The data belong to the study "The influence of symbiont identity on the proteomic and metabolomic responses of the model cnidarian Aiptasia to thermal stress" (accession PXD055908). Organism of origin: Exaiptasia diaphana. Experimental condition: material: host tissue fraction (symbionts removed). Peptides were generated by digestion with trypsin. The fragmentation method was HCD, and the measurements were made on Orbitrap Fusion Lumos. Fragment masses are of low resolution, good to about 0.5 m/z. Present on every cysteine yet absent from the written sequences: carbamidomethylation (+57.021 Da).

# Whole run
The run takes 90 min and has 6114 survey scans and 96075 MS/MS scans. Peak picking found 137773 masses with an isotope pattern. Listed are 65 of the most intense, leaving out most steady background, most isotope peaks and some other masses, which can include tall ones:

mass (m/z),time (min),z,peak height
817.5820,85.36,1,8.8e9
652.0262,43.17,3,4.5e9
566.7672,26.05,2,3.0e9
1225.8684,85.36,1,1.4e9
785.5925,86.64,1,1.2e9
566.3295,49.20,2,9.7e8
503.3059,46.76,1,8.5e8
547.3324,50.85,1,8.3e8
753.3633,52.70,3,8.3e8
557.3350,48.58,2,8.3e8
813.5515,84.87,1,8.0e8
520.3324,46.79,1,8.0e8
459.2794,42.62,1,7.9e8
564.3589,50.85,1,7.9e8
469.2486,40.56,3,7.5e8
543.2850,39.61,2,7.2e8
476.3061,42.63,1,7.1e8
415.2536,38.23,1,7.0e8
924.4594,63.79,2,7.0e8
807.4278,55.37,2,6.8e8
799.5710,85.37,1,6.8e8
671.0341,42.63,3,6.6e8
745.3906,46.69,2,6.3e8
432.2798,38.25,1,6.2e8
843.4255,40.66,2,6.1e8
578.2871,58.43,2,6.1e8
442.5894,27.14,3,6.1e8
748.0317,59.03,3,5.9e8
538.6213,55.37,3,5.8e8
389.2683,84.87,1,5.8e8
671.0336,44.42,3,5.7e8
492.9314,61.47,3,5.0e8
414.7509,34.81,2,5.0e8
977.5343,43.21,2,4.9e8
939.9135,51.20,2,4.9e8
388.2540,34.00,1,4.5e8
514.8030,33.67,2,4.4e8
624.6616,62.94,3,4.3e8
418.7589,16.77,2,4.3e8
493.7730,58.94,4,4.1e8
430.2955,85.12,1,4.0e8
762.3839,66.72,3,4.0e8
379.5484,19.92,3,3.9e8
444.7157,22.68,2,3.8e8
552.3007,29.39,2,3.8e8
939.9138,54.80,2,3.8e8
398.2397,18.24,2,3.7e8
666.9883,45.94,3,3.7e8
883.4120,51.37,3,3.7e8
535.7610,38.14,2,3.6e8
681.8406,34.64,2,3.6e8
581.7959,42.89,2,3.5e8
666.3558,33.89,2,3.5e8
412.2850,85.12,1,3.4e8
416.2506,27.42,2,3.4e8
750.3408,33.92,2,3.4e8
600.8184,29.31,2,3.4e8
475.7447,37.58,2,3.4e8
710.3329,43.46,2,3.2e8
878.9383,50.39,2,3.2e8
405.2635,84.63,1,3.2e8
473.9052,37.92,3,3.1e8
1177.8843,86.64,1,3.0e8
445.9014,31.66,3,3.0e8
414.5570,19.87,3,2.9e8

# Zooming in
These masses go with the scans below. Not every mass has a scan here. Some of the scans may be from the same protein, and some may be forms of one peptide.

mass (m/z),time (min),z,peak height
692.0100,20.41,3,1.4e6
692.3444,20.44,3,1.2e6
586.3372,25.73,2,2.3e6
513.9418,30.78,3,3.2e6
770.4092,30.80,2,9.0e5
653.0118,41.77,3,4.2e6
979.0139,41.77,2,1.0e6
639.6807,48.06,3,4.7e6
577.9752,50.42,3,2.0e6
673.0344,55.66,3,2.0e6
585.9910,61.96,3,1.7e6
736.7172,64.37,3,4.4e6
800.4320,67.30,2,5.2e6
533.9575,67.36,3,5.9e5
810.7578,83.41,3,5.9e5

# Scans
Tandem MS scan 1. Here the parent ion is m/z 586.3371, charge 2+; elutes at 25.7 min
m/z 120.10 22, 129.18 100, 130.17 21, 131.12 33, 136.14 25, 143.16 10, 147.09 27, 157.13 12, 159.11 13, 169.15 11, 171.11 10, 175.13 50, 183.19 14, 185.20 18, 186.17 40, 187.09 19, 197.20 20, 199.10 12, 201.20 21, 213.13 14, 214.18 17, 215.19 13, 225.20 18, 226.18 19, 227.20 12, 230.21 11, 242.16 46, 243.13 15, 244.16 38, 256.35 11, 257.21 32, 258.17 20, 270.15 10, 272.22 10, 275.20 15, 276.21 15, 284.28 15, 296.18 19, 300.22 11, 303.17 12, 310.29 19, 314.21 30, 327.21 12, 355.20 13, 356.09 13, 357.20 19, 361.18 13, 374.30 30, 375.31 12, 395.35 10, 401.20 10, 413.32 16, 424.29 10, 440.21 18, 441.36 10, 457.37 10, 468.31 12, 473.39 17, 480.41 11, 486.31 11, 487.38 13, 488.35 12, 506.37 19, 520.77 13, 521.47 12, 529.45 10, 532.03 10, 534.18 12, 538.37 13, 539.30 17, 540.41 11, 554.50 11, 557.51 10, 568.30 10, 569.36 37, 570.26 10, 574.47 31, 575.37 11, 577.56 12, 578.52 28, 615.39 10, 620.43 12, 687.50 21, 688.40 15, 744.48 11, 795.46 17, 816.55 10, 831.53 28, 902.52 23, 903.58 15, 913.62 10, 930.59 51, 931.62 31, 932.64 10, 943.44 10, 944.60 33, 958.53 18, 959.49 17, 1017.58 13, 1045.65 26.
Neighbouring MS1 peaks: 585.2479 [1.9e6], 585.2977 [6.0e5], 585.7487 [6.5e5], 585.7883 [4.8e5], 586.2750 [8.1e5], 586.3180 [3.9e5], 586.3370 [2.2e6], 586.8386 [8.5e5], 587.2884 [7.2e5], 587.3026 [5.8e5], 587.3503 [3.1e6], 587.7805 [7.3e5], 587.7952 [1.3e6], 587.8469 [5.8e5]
Fragment annotation: 129.18 -> y1-H2O | 930.59 -> y8 | 242.16 -> b2 | 257.21 -> y2-H2O | 931.62 -> y8 M+1 | 574.47 -> y5 | 374.30 -> y3 | 147.09 -> y1 | 687.50 -> y6 | 225.20 -> b2-NH3 | 214.18 -> a2 | 473.39 -> y4 | 275.20 -> y2 | 577.56 -> precursor-H2O(2+) | 468.31 -> b4-NH3 | 575.37 -> y5 M+1 | 816.55 -> y7
Sequences that fit: {"LQNEITVVQK": "near certain"}

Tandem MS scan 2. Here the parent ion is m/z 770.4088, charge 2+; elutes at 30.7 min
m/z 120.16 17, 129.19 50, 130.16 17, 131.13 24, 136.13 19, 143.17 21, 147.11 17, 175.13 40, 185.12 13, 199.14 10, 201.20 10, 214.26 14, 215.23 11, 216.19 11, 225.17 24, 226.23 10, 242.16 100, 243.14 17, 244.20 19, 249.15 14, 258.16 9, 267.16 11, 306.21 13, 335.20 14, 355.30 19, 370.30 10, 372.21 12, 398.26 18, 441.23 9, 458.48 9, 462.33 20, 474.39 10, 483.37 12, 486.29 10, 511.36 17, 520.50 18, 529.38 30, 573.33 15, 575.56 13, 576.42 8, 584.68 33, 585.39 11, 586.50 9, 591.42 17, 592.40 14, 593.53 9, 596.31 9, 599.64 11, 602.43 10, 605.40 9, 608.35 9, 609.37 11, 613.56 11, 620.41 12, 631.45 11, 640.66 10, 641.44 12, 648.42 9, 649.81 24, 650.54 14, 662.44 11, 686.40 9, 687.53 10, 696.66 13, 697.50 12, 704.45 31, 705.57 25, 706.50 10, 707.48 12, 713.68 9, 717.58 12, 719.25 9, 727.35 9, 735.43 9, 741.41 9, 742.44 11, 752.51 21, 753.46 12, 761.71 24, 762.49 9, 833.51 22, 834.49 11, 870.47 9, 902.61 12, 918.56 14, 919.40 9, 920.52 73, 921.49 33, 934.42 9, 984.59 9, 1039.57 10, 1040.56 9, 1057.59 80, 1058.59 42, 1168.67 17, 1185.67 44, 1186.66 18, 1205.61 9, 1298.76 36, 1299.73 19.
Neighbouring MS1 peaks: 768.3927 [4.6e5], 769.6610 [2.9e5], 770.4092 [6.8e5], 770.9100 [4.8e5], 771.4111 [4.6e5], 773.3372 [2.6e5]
Fragment annotation: 242.16 -> b2 | 1057.59 -> y9 | 920.52 -> y8 | 1185.67 -> y10 | 1058.59 -> y9 M+1 | 175.13 -> y1 | 1298.76 -> y11 | 921.49 -> y8 M+1 | 704.45 -> y6 | 529.38 -> y9(2+) | 225.17 -> b2-NH3 | 761.71 -> precursor-H2O(2+) | 833.51 -> y7 | 462.33 -> y4 | 1299.73 -> y11 M+1 | 355.30 -> b3 | 1186.66 -> y10 M+1 | 591.42 -> y5 | 573.33 -> y5-H2O | 214.26 -> a2 | 620.41 -> b5 | 707.48 -> b6 | 483.37 -> b4 | 834.49 -> y7 M+1 | 602.43 -> b5-H2O | 1039.57 -> y9-H2O | 686.40 -> y6-H2O
Sequences that fit: {"LQIQHSELESSIR": "near certain"}

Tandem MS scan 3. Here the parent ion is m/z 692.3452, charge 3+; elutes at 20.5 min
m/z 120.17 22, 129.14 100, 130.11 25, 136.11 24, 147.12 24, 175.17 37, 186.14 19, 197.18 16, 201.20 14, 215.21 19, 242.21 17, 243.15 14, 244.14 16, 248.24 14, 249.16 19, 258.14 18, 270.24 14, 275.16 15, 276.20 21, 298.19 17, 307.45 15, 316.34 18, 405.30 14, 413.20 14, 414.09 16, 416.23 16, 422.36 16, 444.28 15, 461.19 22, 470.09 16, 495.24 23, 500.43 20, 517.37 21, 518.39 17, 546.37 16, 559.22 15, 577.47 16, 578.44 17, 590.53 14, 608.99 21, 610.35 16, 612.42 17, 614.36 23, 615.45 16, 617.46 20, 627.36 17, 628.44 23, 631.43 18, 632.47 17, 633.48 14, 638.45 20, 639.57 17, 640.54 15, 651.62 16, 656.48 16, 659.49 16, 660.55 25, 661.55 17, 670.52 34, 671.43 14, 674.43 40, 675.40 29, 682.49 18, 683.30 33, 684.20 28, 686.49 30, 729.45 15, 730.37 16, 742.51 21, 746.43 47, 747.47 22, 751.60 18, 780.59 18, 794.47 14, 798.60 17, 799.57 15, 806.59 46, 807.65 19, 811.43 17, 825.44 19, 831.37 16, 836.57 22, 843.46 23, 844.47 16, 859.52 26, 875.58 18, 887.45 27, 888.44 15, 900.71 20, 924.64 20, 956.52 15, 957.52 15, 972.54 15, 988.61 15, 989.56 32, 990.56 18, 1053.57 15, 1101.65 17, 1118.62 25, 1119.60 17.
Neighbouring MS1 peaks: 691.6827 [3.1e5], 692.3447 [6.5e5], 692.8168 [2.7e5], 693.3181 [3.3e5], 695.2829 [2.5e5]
Fragment annotation: 746.43 -> y6 | 175.17 -> y1 | 989.56 -> y8 | 1118.62 -> y9 | 614.36 -> b5 | 495.24 -> y8(2+) | 843.46 -> b7 | 747.47 -> y6 M+1 | 517.37 -> y4 | 825.44 -> b7-H2O | 875.58 -> y7 | 990.56 -> y8 M+1 | 1119.60 -> y9 M+1 | 632.47 -> y5 | 242.21 -> a2 | 422.36 -> b7(2+) | 844.47 -> b7 M+1 | 956.52 -> b8 | 729.45 -> y6-NH3 | 270.24 -> b2
Sequences that fit: {"LRDDNQTLENENDTLKR via the M+1 peak": "near certain"}

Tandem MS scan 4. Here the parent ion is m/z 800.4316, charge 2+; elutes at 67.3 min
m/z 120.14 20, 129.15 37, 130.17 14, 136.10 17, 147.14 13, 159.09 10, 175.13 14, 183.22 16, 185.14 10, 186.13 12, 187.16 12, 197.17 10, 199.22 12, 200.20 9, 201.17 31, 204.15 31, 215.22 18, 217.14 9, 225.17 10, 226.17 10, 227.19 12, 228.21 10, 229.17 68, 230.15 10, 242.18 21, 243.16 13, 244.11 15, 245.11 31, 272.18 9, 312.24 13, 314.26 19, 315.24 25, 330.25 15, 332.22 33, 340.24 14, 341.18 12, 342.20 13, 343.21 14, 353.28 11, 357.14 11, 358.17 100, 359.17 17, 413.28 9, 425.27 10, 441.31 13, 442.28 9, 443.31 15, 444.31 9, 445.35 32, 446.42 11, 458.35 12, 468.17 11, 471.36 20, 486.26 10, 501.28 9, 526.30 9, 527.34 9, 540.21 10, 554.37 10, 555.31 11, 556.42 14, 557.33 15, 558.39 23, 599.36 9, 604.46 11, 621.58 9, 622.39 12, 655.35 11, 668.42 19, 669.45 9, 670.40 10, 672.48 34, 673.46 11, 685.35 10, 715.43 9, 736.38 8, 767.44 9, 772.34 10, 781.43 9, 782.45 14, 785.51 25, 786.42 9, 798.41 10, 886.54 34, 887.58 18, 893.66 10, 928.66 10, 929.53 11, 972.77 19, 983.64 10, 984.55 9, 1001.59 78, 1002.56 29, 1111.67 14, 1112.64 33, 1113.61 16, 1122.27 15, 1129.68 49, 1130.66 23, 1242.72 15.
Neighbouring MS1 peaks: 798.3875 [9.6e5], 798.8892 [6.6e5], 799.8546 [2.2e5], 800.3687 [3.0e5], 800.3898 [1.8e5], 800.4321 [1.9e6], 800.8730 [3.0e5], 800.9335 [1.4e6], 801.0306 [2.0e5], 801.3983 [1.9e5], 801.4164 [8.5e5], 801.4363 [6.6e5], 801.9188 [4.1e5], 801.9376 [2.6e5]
Fragment annotation: 358.17 -> b3 | 1001.59 -> y9 | 229.17 -> b2 | 1129.68 -> y10 | 129.15 -> y1-H2O | 672.48 -> y6 | 886.54 -> y8 | 332.22 -> y3 | 1112.64 -> y10-NH3 | 445.35 -> y4 | 201.17 -> a2 | 204.15 -> y2 | 1002.56 -> y9 M+1 | 785.51 -> y7 | 315.24 -> y3-NH3 | 558.39 -> y5 | 1130.66 -> y10 M+1 | 471.36 -> b4 | 314.26 -> y3-H2O | 887.58 -> y8 M+1 | 359.17 -> b3 M+1 | 1113.61 -> y10-NH3 M+1 | 1242.72 -> y11 | 443.31 -> a4 | 330.25 -> a3 | 340.24 -> b3-H2O | 1111.67 -> y10-H2O | 147.14 -> y1 | 187.16 -> y2-NH3 | 186.13 -> y2-H2O | 446.42 -> y4 M+1 | 673.46 -> y6 M+1 | 798.41 -> b7-NH3 | 501.28 -> y9(2+) | 599.36 -> b5 | 786.42 -> y7 M+1
Sequences that fit: {"IDELQDTLNLLQGK": "near certain"}

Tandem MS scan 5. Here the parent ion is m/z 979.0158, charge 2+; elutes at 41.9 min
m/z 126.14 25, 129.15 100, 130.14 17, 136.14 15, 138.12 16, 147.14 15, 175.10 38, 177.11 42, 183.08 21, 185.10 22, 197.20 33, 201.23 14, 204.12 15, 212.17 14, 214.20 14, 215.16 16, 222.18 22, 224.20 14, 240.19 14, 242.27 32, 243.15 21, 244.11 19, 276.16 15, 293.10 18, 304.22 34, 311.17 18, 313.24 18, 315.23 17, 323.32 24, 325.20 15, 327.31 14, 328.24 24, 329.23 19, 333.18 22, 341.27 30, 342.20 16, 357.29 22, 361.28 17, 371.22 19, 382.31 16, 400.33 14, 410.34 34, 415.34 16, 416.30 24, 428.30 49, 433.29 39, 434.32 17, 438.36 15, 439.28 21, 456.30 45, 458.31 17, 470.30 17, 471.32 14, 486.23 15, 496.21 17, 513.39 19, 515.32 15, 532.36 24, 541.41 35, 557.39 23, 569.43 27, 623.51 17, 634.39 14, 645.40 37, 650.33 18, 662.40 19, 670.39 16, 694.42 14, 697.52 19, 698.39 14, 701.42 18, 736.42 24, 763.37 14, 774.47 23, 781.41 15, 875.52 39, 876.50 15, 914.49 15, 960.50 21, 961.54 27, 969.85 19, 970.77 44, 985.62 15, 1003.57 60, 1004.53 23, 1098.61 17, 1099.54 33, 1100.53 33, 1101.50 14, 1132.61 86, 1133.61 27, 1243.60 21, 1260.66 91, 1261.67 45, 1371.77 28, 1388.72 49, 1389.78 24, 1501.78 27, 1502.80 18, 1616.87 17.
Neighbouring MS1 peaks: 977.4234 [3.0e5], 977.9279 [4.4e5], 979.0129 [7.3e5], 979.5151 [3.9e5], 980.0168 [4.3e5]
Fragment annotation: 1260.66 -> y10 | 1132.61 -> y9 | 1003.57 -> y8 | 1388.72 -> y11 | 428.30 -> a4 | 1261.67 -> y10 M+1 | 456.30 -> b4 | 875.52 -> y7 | 433.29 -> y3 | 175.10 -> y1 | 645.40 -> y5 | 541.41 -> a5 | 304.22 -> y2 | 242.27 -> b2 | 341.27 -> b3 | 569.43 -> b5 | 1501.78 -> y12 | 1133.61 -> y9 M+1 | 323.32 -> b3-H2O | 532.36 -> y4 | 1389.78 -> y11 M+1 | 774.47 -> y6 | 1004.53 -> y8 M+1 | 1243.60 -> y10-NH3 | 439.28 -> b4-NH3 | 697.52 -> b6 | 1502.80 -> y12 M+1 | 313.24 -> a3 | 1616.87 -> y13 | 876.50 -> y7 M+1 | 515.32 -> y4-NH3 | 438.36 -> b4-H2O | 224.20 -> b2-H2O | 214.20 -> a2
Sequences that fit: {"KIVDLQQEQTELVEER": "near certain"}

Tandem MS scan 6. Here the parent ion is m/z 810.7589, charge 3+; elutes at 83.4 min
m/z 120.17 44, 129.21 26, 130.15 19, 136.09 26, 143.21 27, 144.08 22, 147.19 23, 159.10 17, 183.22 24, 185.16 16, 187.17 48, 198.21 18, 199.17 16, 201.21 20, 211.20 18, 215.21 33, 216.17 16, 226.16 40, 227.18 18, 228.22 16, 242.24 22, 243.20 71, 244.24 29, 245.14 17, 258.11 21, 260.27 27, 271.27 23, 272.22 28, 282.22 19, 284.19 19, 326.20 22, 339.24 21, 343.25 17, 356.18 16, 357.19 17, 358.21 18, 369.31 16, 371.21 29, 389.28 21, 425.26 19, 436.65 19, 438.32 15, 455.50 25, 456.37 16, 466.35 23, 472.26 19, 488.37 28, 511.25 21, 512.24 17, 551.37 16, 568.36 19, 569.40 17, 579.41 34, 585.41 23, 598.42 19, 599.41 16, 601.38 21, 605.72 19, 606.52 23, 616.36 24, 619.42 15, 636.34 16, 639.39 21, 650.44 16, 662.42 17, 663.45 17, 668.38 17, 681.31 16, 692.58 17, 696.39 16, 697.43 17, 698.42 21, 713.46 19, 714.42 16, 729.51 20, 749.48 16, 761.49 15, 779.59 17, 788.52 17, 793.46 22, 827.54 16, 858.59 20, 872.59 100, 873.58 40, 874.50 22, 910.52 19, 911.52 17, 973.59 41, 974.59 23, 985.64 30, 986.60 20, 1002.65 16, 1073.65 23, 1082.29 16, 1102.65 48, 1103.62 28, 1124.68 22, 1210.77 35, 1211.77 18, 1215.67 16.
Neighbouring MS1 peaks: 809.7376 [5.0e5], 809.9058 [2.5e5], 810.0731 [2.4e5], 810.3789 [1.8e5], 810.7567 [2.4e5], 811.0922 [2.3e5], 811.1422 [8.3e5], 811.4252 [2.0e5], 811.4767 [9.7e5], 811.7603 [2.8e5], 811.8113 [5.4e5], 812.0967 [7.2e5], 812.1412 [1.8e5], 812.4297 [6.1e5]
Fragment annotation: 243.20 -> y2-NH3 | 1102.65 -> y9 | 187.17 -> a2 | 973.59 -> y8 | 215.21 -> b2 | 1103.62 -> y9 M+1 | 488.37 -> y4 | 260.27 -> y2 | 129.21 -> y1-H2O | 616.36 -> y5 | 974.59 -> y8 M+1 | 585.41 -> b5 | 147.19 -> y1 | 242.24 -> y2-H2O | 326.20 -> b3-NH3 | 389.28 -> y3 | 729.51 -> y6 | 858.59 -> y7 | 713.46 -> b6 | 472.26 -> b4 | 598.42 -> y5-H2O | 910.52 -> b8-H2O | 568.36 -> b5-NH3 | 343.25 -> b3 | 696.39 -> b6-NH3 | 1215.67 -> y10 or b11 | 827.54 -> b7
Sequences that fit: {"TLQELQNTVSTLEDELQVELK": "near certain"}

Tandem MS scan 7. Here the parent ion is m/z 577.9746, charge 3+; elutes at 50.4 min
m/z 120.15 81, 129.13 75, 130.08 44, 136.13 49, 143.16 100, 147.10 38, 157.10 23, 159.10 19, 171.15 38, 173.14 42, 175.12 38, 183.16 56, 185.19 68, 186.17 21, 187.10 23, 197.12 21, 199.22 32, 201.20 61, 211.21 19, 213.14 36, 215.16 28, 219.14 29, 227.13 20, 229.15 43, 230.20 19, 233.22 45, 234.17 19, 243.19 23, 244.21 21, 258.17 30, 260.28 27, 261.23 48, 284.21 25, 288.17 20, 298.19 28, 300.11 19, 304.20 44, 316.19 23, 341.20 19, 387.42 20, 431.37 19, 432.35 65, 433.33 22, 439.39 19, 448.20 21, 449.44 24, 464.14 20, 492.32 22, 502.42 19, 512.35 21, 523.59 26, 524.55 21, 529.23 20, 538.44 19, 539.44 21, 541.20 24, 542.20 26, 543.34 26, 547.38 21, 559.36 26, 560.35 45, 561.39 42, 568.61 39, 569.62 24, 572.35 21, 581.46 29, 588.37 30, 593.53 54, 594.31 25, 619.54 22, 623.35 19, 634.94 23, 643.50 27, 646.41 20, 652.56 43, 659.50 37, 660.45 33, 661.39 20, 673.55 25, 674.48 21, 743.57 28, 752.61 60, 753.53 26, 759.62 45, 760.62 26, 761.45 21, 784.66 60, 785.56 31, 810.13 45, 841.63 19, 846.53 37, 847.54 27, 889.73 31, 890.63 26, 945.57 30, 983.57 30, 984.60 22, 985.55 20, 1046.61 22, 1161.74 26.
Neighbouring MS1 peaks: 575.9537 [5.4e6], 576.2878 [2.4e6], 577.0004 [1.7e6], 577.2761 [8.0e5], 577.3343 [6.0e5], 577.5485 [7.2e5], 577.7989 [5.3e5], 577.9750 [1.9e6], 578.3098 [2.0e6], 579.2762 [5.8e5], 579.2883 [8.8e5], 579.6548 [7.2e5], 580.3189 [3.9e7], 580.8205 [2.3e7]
Fragment annotation: 201.20 -> a2 | 752.61 -> y13(2+) | 593.53 -> b11(2+) | 810.13 -> y14(2+) | 759.62 -> y6 | 304.20 -> y2 | 229.15 -> b2 | 652.56 -> y11(2+) | 175.12 -> y1 | 846.53 -> y7 | 945.57 -> y8 | 298.19 -> b3-H2O | 760.62 -> y6 M+1 | 157.10 -> y1-H2O | 316.19 -> b3 | 1046.61 -> y9 | 547.38 -> y4 | 572.35 -> precursor-H2O(3+) | 288.17 -> a3 | 211.21 -> b2-H2O
Sequences that fit: {"LDSLEQTVSVLKDER": "near certain"}

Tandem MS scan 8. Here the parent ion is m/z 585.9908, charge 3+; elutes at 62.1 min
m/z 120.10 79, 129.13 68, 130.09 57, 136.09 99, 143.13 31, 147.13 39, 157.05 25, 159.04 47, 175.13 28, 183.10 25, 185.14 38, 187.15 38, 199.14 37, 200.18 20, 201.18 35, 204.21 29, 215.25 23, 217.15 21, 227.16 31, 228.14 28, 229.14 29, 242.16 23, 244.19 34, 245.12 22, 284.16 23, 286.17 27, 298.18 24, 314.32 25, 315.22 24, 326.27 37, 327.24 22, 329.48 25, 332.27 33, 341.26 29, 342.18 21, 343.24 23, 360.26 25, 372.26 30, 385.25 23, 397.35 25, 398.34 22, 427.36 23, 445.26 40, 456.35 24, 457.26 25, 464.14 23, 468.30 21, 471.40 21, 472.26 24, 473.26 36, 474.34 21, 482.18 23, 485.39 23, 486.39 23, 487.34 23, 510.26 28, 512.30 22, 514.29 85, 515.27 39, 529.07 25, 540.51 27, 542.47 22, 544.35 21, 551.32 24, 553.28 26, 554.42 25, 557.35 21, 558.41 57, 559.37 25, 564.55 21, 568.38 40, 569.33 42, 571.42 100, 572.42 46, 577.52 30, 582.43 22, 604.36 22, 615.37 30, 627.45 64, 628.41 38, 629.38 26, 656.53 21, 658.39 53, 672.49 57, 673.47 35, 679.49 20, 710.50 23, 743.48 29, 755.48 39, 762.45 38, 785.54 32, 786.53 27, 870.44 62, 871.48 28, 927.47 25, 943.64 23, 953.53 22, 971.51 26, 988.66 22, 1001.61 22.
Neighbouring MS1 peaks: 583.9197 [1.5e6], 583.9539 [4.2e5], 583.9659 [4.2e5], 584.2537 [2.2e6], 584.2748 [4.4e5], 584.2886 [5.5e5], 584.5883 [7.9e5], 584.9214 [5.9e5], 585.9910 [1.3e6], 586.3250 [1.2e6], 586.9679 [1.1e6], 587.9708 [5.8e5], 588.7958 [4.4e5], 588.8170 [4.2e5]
Relative to scan 4, the neutral mass is about 156.10 Da heavier. The peaks in common include that scan's y1, y2, y3, y4, y5, y6, y7 and y9. Shifted by that mass: scan 4's b2 to 385.25 (b3 here), b3 to 514.29 (b4 here), b4 to 627.45 (b5 here), b5 to 755.48 (b6 here).
Fragment annotation: 514.29 -> b4 | 129.13 -> a1 or y1-H2O | 627.45 -> b5 | 870.44 -> b7 | 558.41 -> y5 | 672.49 -> y6 | 445.26 -> y4 | 755.48 -> b6 | 515.27 -> b4 M+1 | 147.13 -> y1 | 332.27 -> y3 | 785.54 -> y7 | 204.21 -> y2 | 871.48 -> b7 M+1 | 971.51 -> b8 | 314.32 -> b5(2+) or y3-H2O | 559.37 -> y5 M+1 | 486.39 -> b8(2+) | 385.25 -> b3 | 953.53 -> b8-H2O | 1001.61 -> y9 | 656.53 -> b11(2+)
Sequences that fit: {"RIDELQDTLNLLQGK": "near certain"}

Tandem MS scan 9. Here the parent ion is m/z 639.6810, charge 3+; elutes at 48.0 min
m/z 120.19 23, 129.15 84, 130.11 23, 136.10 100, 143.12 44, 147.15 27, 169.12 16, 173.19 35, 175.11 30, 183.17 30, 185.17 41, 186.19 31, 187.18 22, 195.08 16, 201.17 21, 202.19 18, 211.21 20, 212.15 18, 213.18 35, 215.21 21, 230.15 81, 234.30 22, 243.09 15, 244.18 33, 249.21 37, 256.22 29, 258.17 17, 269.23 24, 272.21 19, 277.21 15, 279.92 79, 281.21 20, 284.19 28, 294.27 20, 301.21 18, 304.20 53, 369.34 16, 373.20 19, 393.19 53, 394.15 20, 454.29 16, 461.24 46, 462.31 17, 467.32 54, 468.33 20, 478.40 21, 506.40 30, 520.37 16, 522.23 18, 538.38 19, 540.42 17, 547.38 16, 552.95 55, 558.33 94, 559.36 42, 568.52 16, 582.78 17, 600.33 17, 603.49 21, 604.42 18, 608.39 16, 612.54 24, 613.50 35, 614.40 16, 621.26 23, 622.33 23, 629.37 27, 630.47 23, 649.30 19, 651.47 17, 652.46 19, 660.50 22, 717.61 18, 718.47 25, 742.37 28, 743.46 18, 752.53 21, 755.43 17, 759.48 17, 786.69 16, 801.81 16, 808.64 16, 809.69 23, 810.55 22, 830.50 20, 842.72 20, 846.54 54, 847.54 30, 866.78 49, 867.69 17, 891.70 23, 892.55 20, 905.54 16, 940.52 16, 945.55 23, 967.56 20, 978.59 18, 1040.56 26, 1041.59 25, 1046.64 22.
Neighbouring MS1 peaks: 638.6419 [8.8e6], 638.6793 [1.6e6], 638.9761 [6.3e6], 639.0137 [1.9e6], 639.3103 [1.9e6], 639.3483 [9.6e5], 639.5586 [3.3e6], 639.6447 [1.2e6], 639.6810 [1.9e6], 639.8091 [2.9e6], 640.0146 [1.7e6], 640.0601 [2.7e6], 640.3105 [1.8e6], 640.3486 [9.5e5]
Relative to scan 7, this peptide measures about 185.12 Da heavier. Recurring here: that scan's y2, y4, y6, y7, y8, y9, y11(2+) and y13(2+).
Fragment annotation: 846.54 -> y7 | 304.20 -> y2 | 866.78 -> y15(2+) | 175.11 -> y1 | 847.54 -> y7 M+1 | 629.37 -> b12(2+) | 945.55 -> y8 | 660.50 -> y5 | 1046.64 -> y9 | 752.53 -> y13(2+) | 281.21 -> b3-H2O | 652.46 -> y11(2+) | 759.48 -> y6 | 547.38 -> y4 | 169.12 -> b2-NH3
Sequences that fit: {"GKLDSLEQTVSVLKDER": "near certain"}

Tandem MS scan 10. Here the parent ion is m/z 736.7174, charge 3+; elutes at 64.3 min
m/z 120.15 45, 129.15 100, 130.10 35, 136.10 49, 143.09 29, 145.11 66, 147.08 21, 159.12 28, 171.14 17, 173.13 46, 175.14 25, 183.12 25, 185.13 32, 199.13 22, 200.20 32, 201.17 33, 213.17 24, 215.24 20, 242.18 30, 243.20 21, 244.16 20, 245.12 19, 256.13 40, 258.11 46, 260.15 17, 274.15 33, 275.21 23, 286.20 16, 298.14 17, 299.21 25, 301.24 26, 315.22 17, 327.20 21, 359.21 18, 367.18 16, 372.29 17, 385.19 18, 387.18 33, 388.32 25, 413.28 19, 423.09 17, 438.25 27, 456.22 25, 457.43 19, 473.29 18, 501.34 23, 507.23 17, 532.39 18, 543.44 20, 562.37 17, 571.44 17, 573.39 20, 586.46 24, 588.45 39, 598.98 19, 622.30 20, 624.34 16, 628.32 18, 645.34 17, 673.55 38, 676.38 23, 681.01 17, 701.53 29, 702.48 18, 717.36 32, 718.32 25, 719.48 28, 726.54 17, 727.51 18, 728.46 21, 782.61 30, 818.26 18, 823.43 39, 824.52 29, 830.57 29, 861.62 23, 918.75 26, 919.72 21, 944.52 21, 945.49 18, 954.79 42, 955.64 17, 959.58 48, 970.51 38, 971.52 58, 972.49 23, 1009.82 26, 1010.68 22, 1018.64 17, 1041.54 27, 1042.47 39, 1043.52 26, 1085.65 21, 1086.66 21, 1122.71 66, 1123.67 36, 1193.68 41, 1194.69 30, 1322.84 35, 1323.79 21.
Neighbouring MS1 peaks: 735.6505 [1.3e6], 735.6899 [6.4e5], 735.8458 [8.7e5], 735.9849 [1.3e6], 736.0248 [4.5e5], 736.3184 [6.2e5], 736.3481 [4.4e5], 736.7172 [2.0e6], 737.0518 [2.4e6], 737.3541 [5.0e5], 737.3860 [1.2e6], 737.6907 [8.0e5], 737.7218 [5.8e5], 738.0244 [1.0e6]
Fragment annotation: 129.15 -> y1-H2O | 145.11 -> a2 | 1122.71 -> y9 | 136.10 -> imm. Y | 959.58 -> y8 | 173.13 -> b2 | 954.79 -> y17(2+) | 1193.68 -> y10 | 588.45 -> y5 | 1123.67 -> y9 M+1 | 1322.84 -> y11 | 1194.69 -> y10 M+1 | 782.61 -> y13(2+) | 830.57 -> y7 | 701.53 -> y6 | 301.24 -> b3 | 388.32 -> y3 | 861.62 -> y15(2+) | 275.21 -> y2 | 501.34 -> y4 | 1323.79 -> y11 M+1 | 147.08 -> y1 | 818.26 -> y14(2+) | 628.32 -> b7-NH3 | 645.34 -> b7 | 681.01 -> b13-H2O(2+) | 372.29 -> b4 | 571.44 -> y5-NH3 | 1018.64 -> y18(2+)
Sequences that fit: {"TAQADSALQEAYEEISILKK": "near certain"}

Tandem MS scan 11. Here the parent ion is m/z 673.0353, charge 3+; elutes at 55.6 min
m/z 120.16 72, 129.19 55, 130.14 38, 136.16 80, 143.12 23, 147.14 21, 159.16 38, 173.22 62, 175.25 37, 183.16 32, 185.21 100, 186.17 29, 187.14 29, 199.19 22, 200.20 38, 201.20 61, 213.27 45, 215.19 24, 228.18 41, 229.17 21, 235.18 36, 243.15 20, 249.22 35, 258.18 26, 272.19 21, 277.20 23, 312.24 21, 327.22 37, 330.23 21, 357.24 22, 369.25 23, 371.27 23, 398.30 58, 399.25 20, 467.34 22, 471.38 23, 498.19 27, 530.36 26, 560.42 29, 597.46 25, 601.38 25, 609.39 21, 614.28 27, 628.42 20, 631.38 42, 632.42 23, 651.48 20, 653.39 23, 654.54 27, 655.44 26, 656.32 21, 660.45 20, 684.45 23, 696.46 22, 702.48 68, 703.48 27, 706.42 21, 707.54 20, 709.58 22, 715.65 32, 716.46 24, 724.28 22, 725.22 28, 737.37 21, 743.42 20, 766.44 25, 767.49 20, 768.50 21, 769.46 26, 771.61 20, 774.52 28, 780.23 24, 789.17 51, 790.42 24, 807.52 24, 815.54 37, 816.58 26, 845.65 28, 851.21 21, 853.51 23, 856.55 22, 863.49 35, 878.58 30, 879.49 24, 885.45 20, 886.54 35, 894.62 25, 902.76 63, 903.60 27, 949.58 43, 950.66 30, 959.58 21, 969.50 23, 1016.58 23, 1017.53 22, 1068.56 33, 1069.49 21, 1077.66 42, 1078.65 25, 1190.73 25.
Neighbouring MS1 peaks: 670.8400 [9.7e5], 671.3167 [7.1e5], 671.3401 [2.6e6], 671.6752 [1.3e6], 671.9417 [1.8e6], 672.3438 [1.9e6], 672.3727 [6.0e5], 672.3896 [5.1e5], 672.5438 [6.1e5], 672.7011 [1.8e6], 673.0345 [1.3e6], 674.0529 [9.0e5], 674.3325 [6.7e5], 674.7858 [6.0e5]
Fragment annotation: 185.21 -> a2 | 136.16 -> imm. Y | 902.76 -> y15(2+) | 789.17 -> y13(2+) | 213.27 -> b2 | 949.58 -> y8 | 1077.66 -> y9 | 175.25 -> y1 | 327.22 -> b3 | 878.58 -> y7 | 950.66 -> y8 M+1 | 774.52 -> b14-H2O(2+) | 845.65 -> y14(2+) | 1190.73 -> y10 | 1078.65 -> y9 M+1 | 807.52 -> y6 | 660.45 -> y11(2+)
Sequences that fit: {"VINLEQELQAANNKIYR via the M+1 peak": "near certain"}

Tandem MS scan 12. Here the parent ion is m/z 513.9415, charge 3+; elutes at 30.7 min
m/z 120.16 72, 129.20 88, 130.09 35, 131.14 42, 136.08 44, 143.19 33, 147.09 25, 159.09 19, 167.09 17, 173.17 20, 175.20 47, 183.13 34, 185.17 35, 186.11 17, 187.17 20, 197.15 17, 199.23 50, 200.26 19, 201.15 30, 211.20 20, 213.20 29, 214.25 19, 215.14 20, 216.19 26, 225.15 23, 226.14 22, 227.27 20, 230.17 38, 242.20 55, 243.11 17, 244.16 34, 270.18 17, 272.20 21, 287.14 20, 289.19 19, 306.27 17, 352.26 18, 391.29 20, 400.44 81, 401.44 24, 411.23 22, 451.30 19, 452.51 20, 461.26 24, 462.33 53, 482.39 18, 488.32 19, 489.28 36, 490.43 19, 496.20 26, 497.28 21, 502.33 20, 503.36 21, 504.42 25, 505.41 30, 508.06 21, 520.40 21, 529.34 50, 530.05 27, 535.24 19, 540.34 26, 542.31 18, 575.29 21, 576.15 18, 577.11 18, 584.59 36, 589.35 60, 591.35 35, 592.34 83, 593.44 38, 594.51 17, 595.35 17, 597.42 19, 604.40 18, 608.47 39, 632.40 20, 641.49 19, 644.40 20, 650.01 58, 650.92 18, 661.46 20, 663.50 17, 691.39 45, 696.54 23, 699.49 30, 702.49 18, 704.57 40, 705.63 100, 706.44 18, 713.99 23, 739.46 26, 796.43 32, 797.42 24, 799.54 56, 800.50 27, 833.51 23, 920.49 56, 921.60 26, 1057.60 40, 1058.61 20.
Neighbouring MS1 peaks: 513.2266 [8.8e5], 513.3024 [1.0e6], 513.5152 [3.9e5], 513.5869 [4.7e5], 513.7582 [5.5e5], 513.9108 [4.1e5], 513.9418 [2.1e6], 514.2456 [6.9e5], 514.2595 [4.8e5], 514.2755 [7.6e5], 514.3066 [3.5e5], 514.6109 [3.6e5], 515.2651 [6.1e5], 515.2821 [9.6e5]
The same neutral mass as scan 2, in a different charge state and at about the same time. The peaks in common include scan 2's y1, y4, y5, y6, y7, y8, y9 and y9(2+).
Fragment annotation: 650.01 -> y11(2+) | 920.49 -> y8 | 242.20 -> b2 | 462.33 -> y4 | 529.34 -> y9(2+) | 175.20 -> y1 | 1057.60 -> y9 | 704.57 -> y6 | 591.35 -> y5 | 921.60 -> y8 M+1 | 225.15 -> b2-NH3 | 833.51 -> y7 | 713.99 -> y12(2+) | 508.06 -> precursor-H2O(3+) | 1058.61 -> y9 M+1
Sequences that fit: {"LQIQHSELESSIR": "near certain"}

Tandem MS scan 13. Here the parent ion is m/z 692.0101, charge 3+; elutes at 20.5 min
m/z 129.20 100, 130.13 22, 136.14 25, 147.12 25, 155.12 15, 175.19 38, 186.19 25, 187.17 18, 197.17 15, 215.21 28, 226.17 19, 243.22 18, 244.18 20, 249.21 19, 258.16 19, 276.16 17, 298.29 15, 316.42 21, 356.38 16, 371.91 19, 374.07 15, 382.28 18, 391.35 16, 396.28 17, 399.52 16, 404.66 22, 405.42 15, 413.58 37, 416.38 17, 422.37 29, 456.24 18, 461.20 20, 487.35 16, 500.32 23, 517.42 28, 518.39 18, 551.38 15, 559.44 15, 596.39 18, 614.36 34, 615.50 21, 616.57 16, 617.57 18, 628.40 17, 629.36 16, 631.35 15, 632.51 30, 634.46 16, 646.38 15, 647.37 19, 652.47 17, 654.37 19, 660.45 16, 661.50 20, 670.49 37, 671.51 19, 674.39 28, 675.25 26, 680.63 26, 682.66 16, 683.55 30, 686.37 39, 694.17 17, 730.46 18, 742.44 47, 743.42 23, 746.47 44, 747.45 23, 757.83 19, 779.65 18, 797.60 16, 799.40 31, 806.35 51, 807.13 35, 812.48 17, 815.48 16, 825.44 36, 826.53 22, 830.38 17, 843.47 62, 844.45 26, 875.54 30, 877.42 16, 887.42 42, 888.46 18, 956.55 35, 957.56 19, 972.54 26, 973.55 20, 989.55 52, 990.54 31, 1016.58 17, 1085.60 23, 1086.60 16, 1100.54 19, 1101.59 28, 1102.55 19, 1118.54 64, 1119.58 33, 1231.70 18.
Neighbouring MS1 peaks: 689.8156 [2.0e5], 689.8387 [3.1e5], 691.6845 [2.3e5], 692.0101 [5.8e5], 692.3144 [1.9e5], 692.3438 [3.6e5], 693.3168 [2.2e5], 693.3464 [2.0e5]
Fragment annotation: 1118.54 -> y9 | 843.47 -> b7 | 989.55 -> y8 | 742.44 -> b6 | 746.47 -> y6 | 686.37 -> precursor-H2O(3+) | 175.19 -> y1 | 825.44 -> b7-H2O | 956.55 -> b8 | 614.36 -> b5 | 1119.58 -> y9 M+1 | 990.54 -> y8 M+1 | 875.54 -> y7 | 632.51 -> y5 | 422.37 -> b7(2+) | 517.42 -> y4 | 844.45 -> b7 M+1 | 747.45 -> y6 M+1 | 743.42 -> b6 M+1 | 500.32 -> b4 | 1085.60 -> b9 | 826.53 -> b7-H2O M+1 | 957.56 -> b8 M+1 | 371.91 -> b6(2+) | 1231.70 -> y10 | 416.38 -> y3 | 1086.60 -> b9 M+1 | 815.48 -> a7
Sequences that fit: {"LRDDNQTLENENDTLKR": "near certain"}

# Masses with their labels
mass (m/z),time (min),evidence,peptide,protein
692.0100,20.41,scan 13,LRDDNQTLENENDTLKR,Uncharacterized protein (A0A913WWD4)
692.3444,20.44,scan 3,LRDDNQTLENENDTLKR via the M+1 peak,Uncharacterized protein (A0A913WWD4)
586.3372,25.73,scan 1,LQNEITVVQK,Uncharacterized protein (A0A913WWD4)
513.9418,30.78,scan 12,LQIQHSELESSIR,Uncharacterized protein (A0A913WWD4)
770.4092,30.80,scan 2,LQIQHSELESSIR,Uncharacterized protein (A0A913WWD4)
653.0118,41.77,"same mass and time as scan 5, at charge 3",KIVDLQQEQTELVEER,Uncharacterized protein (A0A913WWD4)
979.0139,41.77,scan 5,KIVDLQQEQTELVEER,Uncharacterized protein (A0A913WWD4)
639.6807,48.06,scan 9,GKLDSLEQTVSVLKDER,Uncharacterized protein (A0A913WWD4)
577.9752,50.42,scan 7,LDSLEQTVSVLKDER,Uncharacterized protein (A0A913WWD4)
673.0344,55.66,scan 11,VINLEQELQAANNKIYR via the M+1 peak,Uncharacterized protein (A0A913WWD4)
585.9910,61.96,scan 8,RIDELQDTLNLLQGK,Uncharacterized protein (A0A913WWD4)
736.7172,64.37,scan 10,TAQADSALQEAYEEISILKK,Uncharacterized protein (A0A913WWD4)
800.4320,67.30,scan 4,IDELQDTLNLLQGK,Uncharacterized protein (A0A913WWD4)
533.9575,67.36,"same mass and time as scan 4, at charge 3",IDELQDTLNLLQGK,Uncharacterized protein (A0A913WWD4)
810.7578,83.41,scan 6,TLQELQNTVSTLEDELQVELK,Uncharacterized protein (A0A913WWD4)

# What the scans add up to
- Scans 1, 2, 3, 4, 5, 6, 7, 8, 9, 10, 11, 12 and 13: 11 peptides of Uncharacterized protein (A0A913WWD4). These scans cover residues 2024-2033, 2114-2128, 2143-2159, 2185-2204, 2233-2253, 2307-2323, 2349-2361, 2431-2447 and 2488-2503 of its 3661 residues.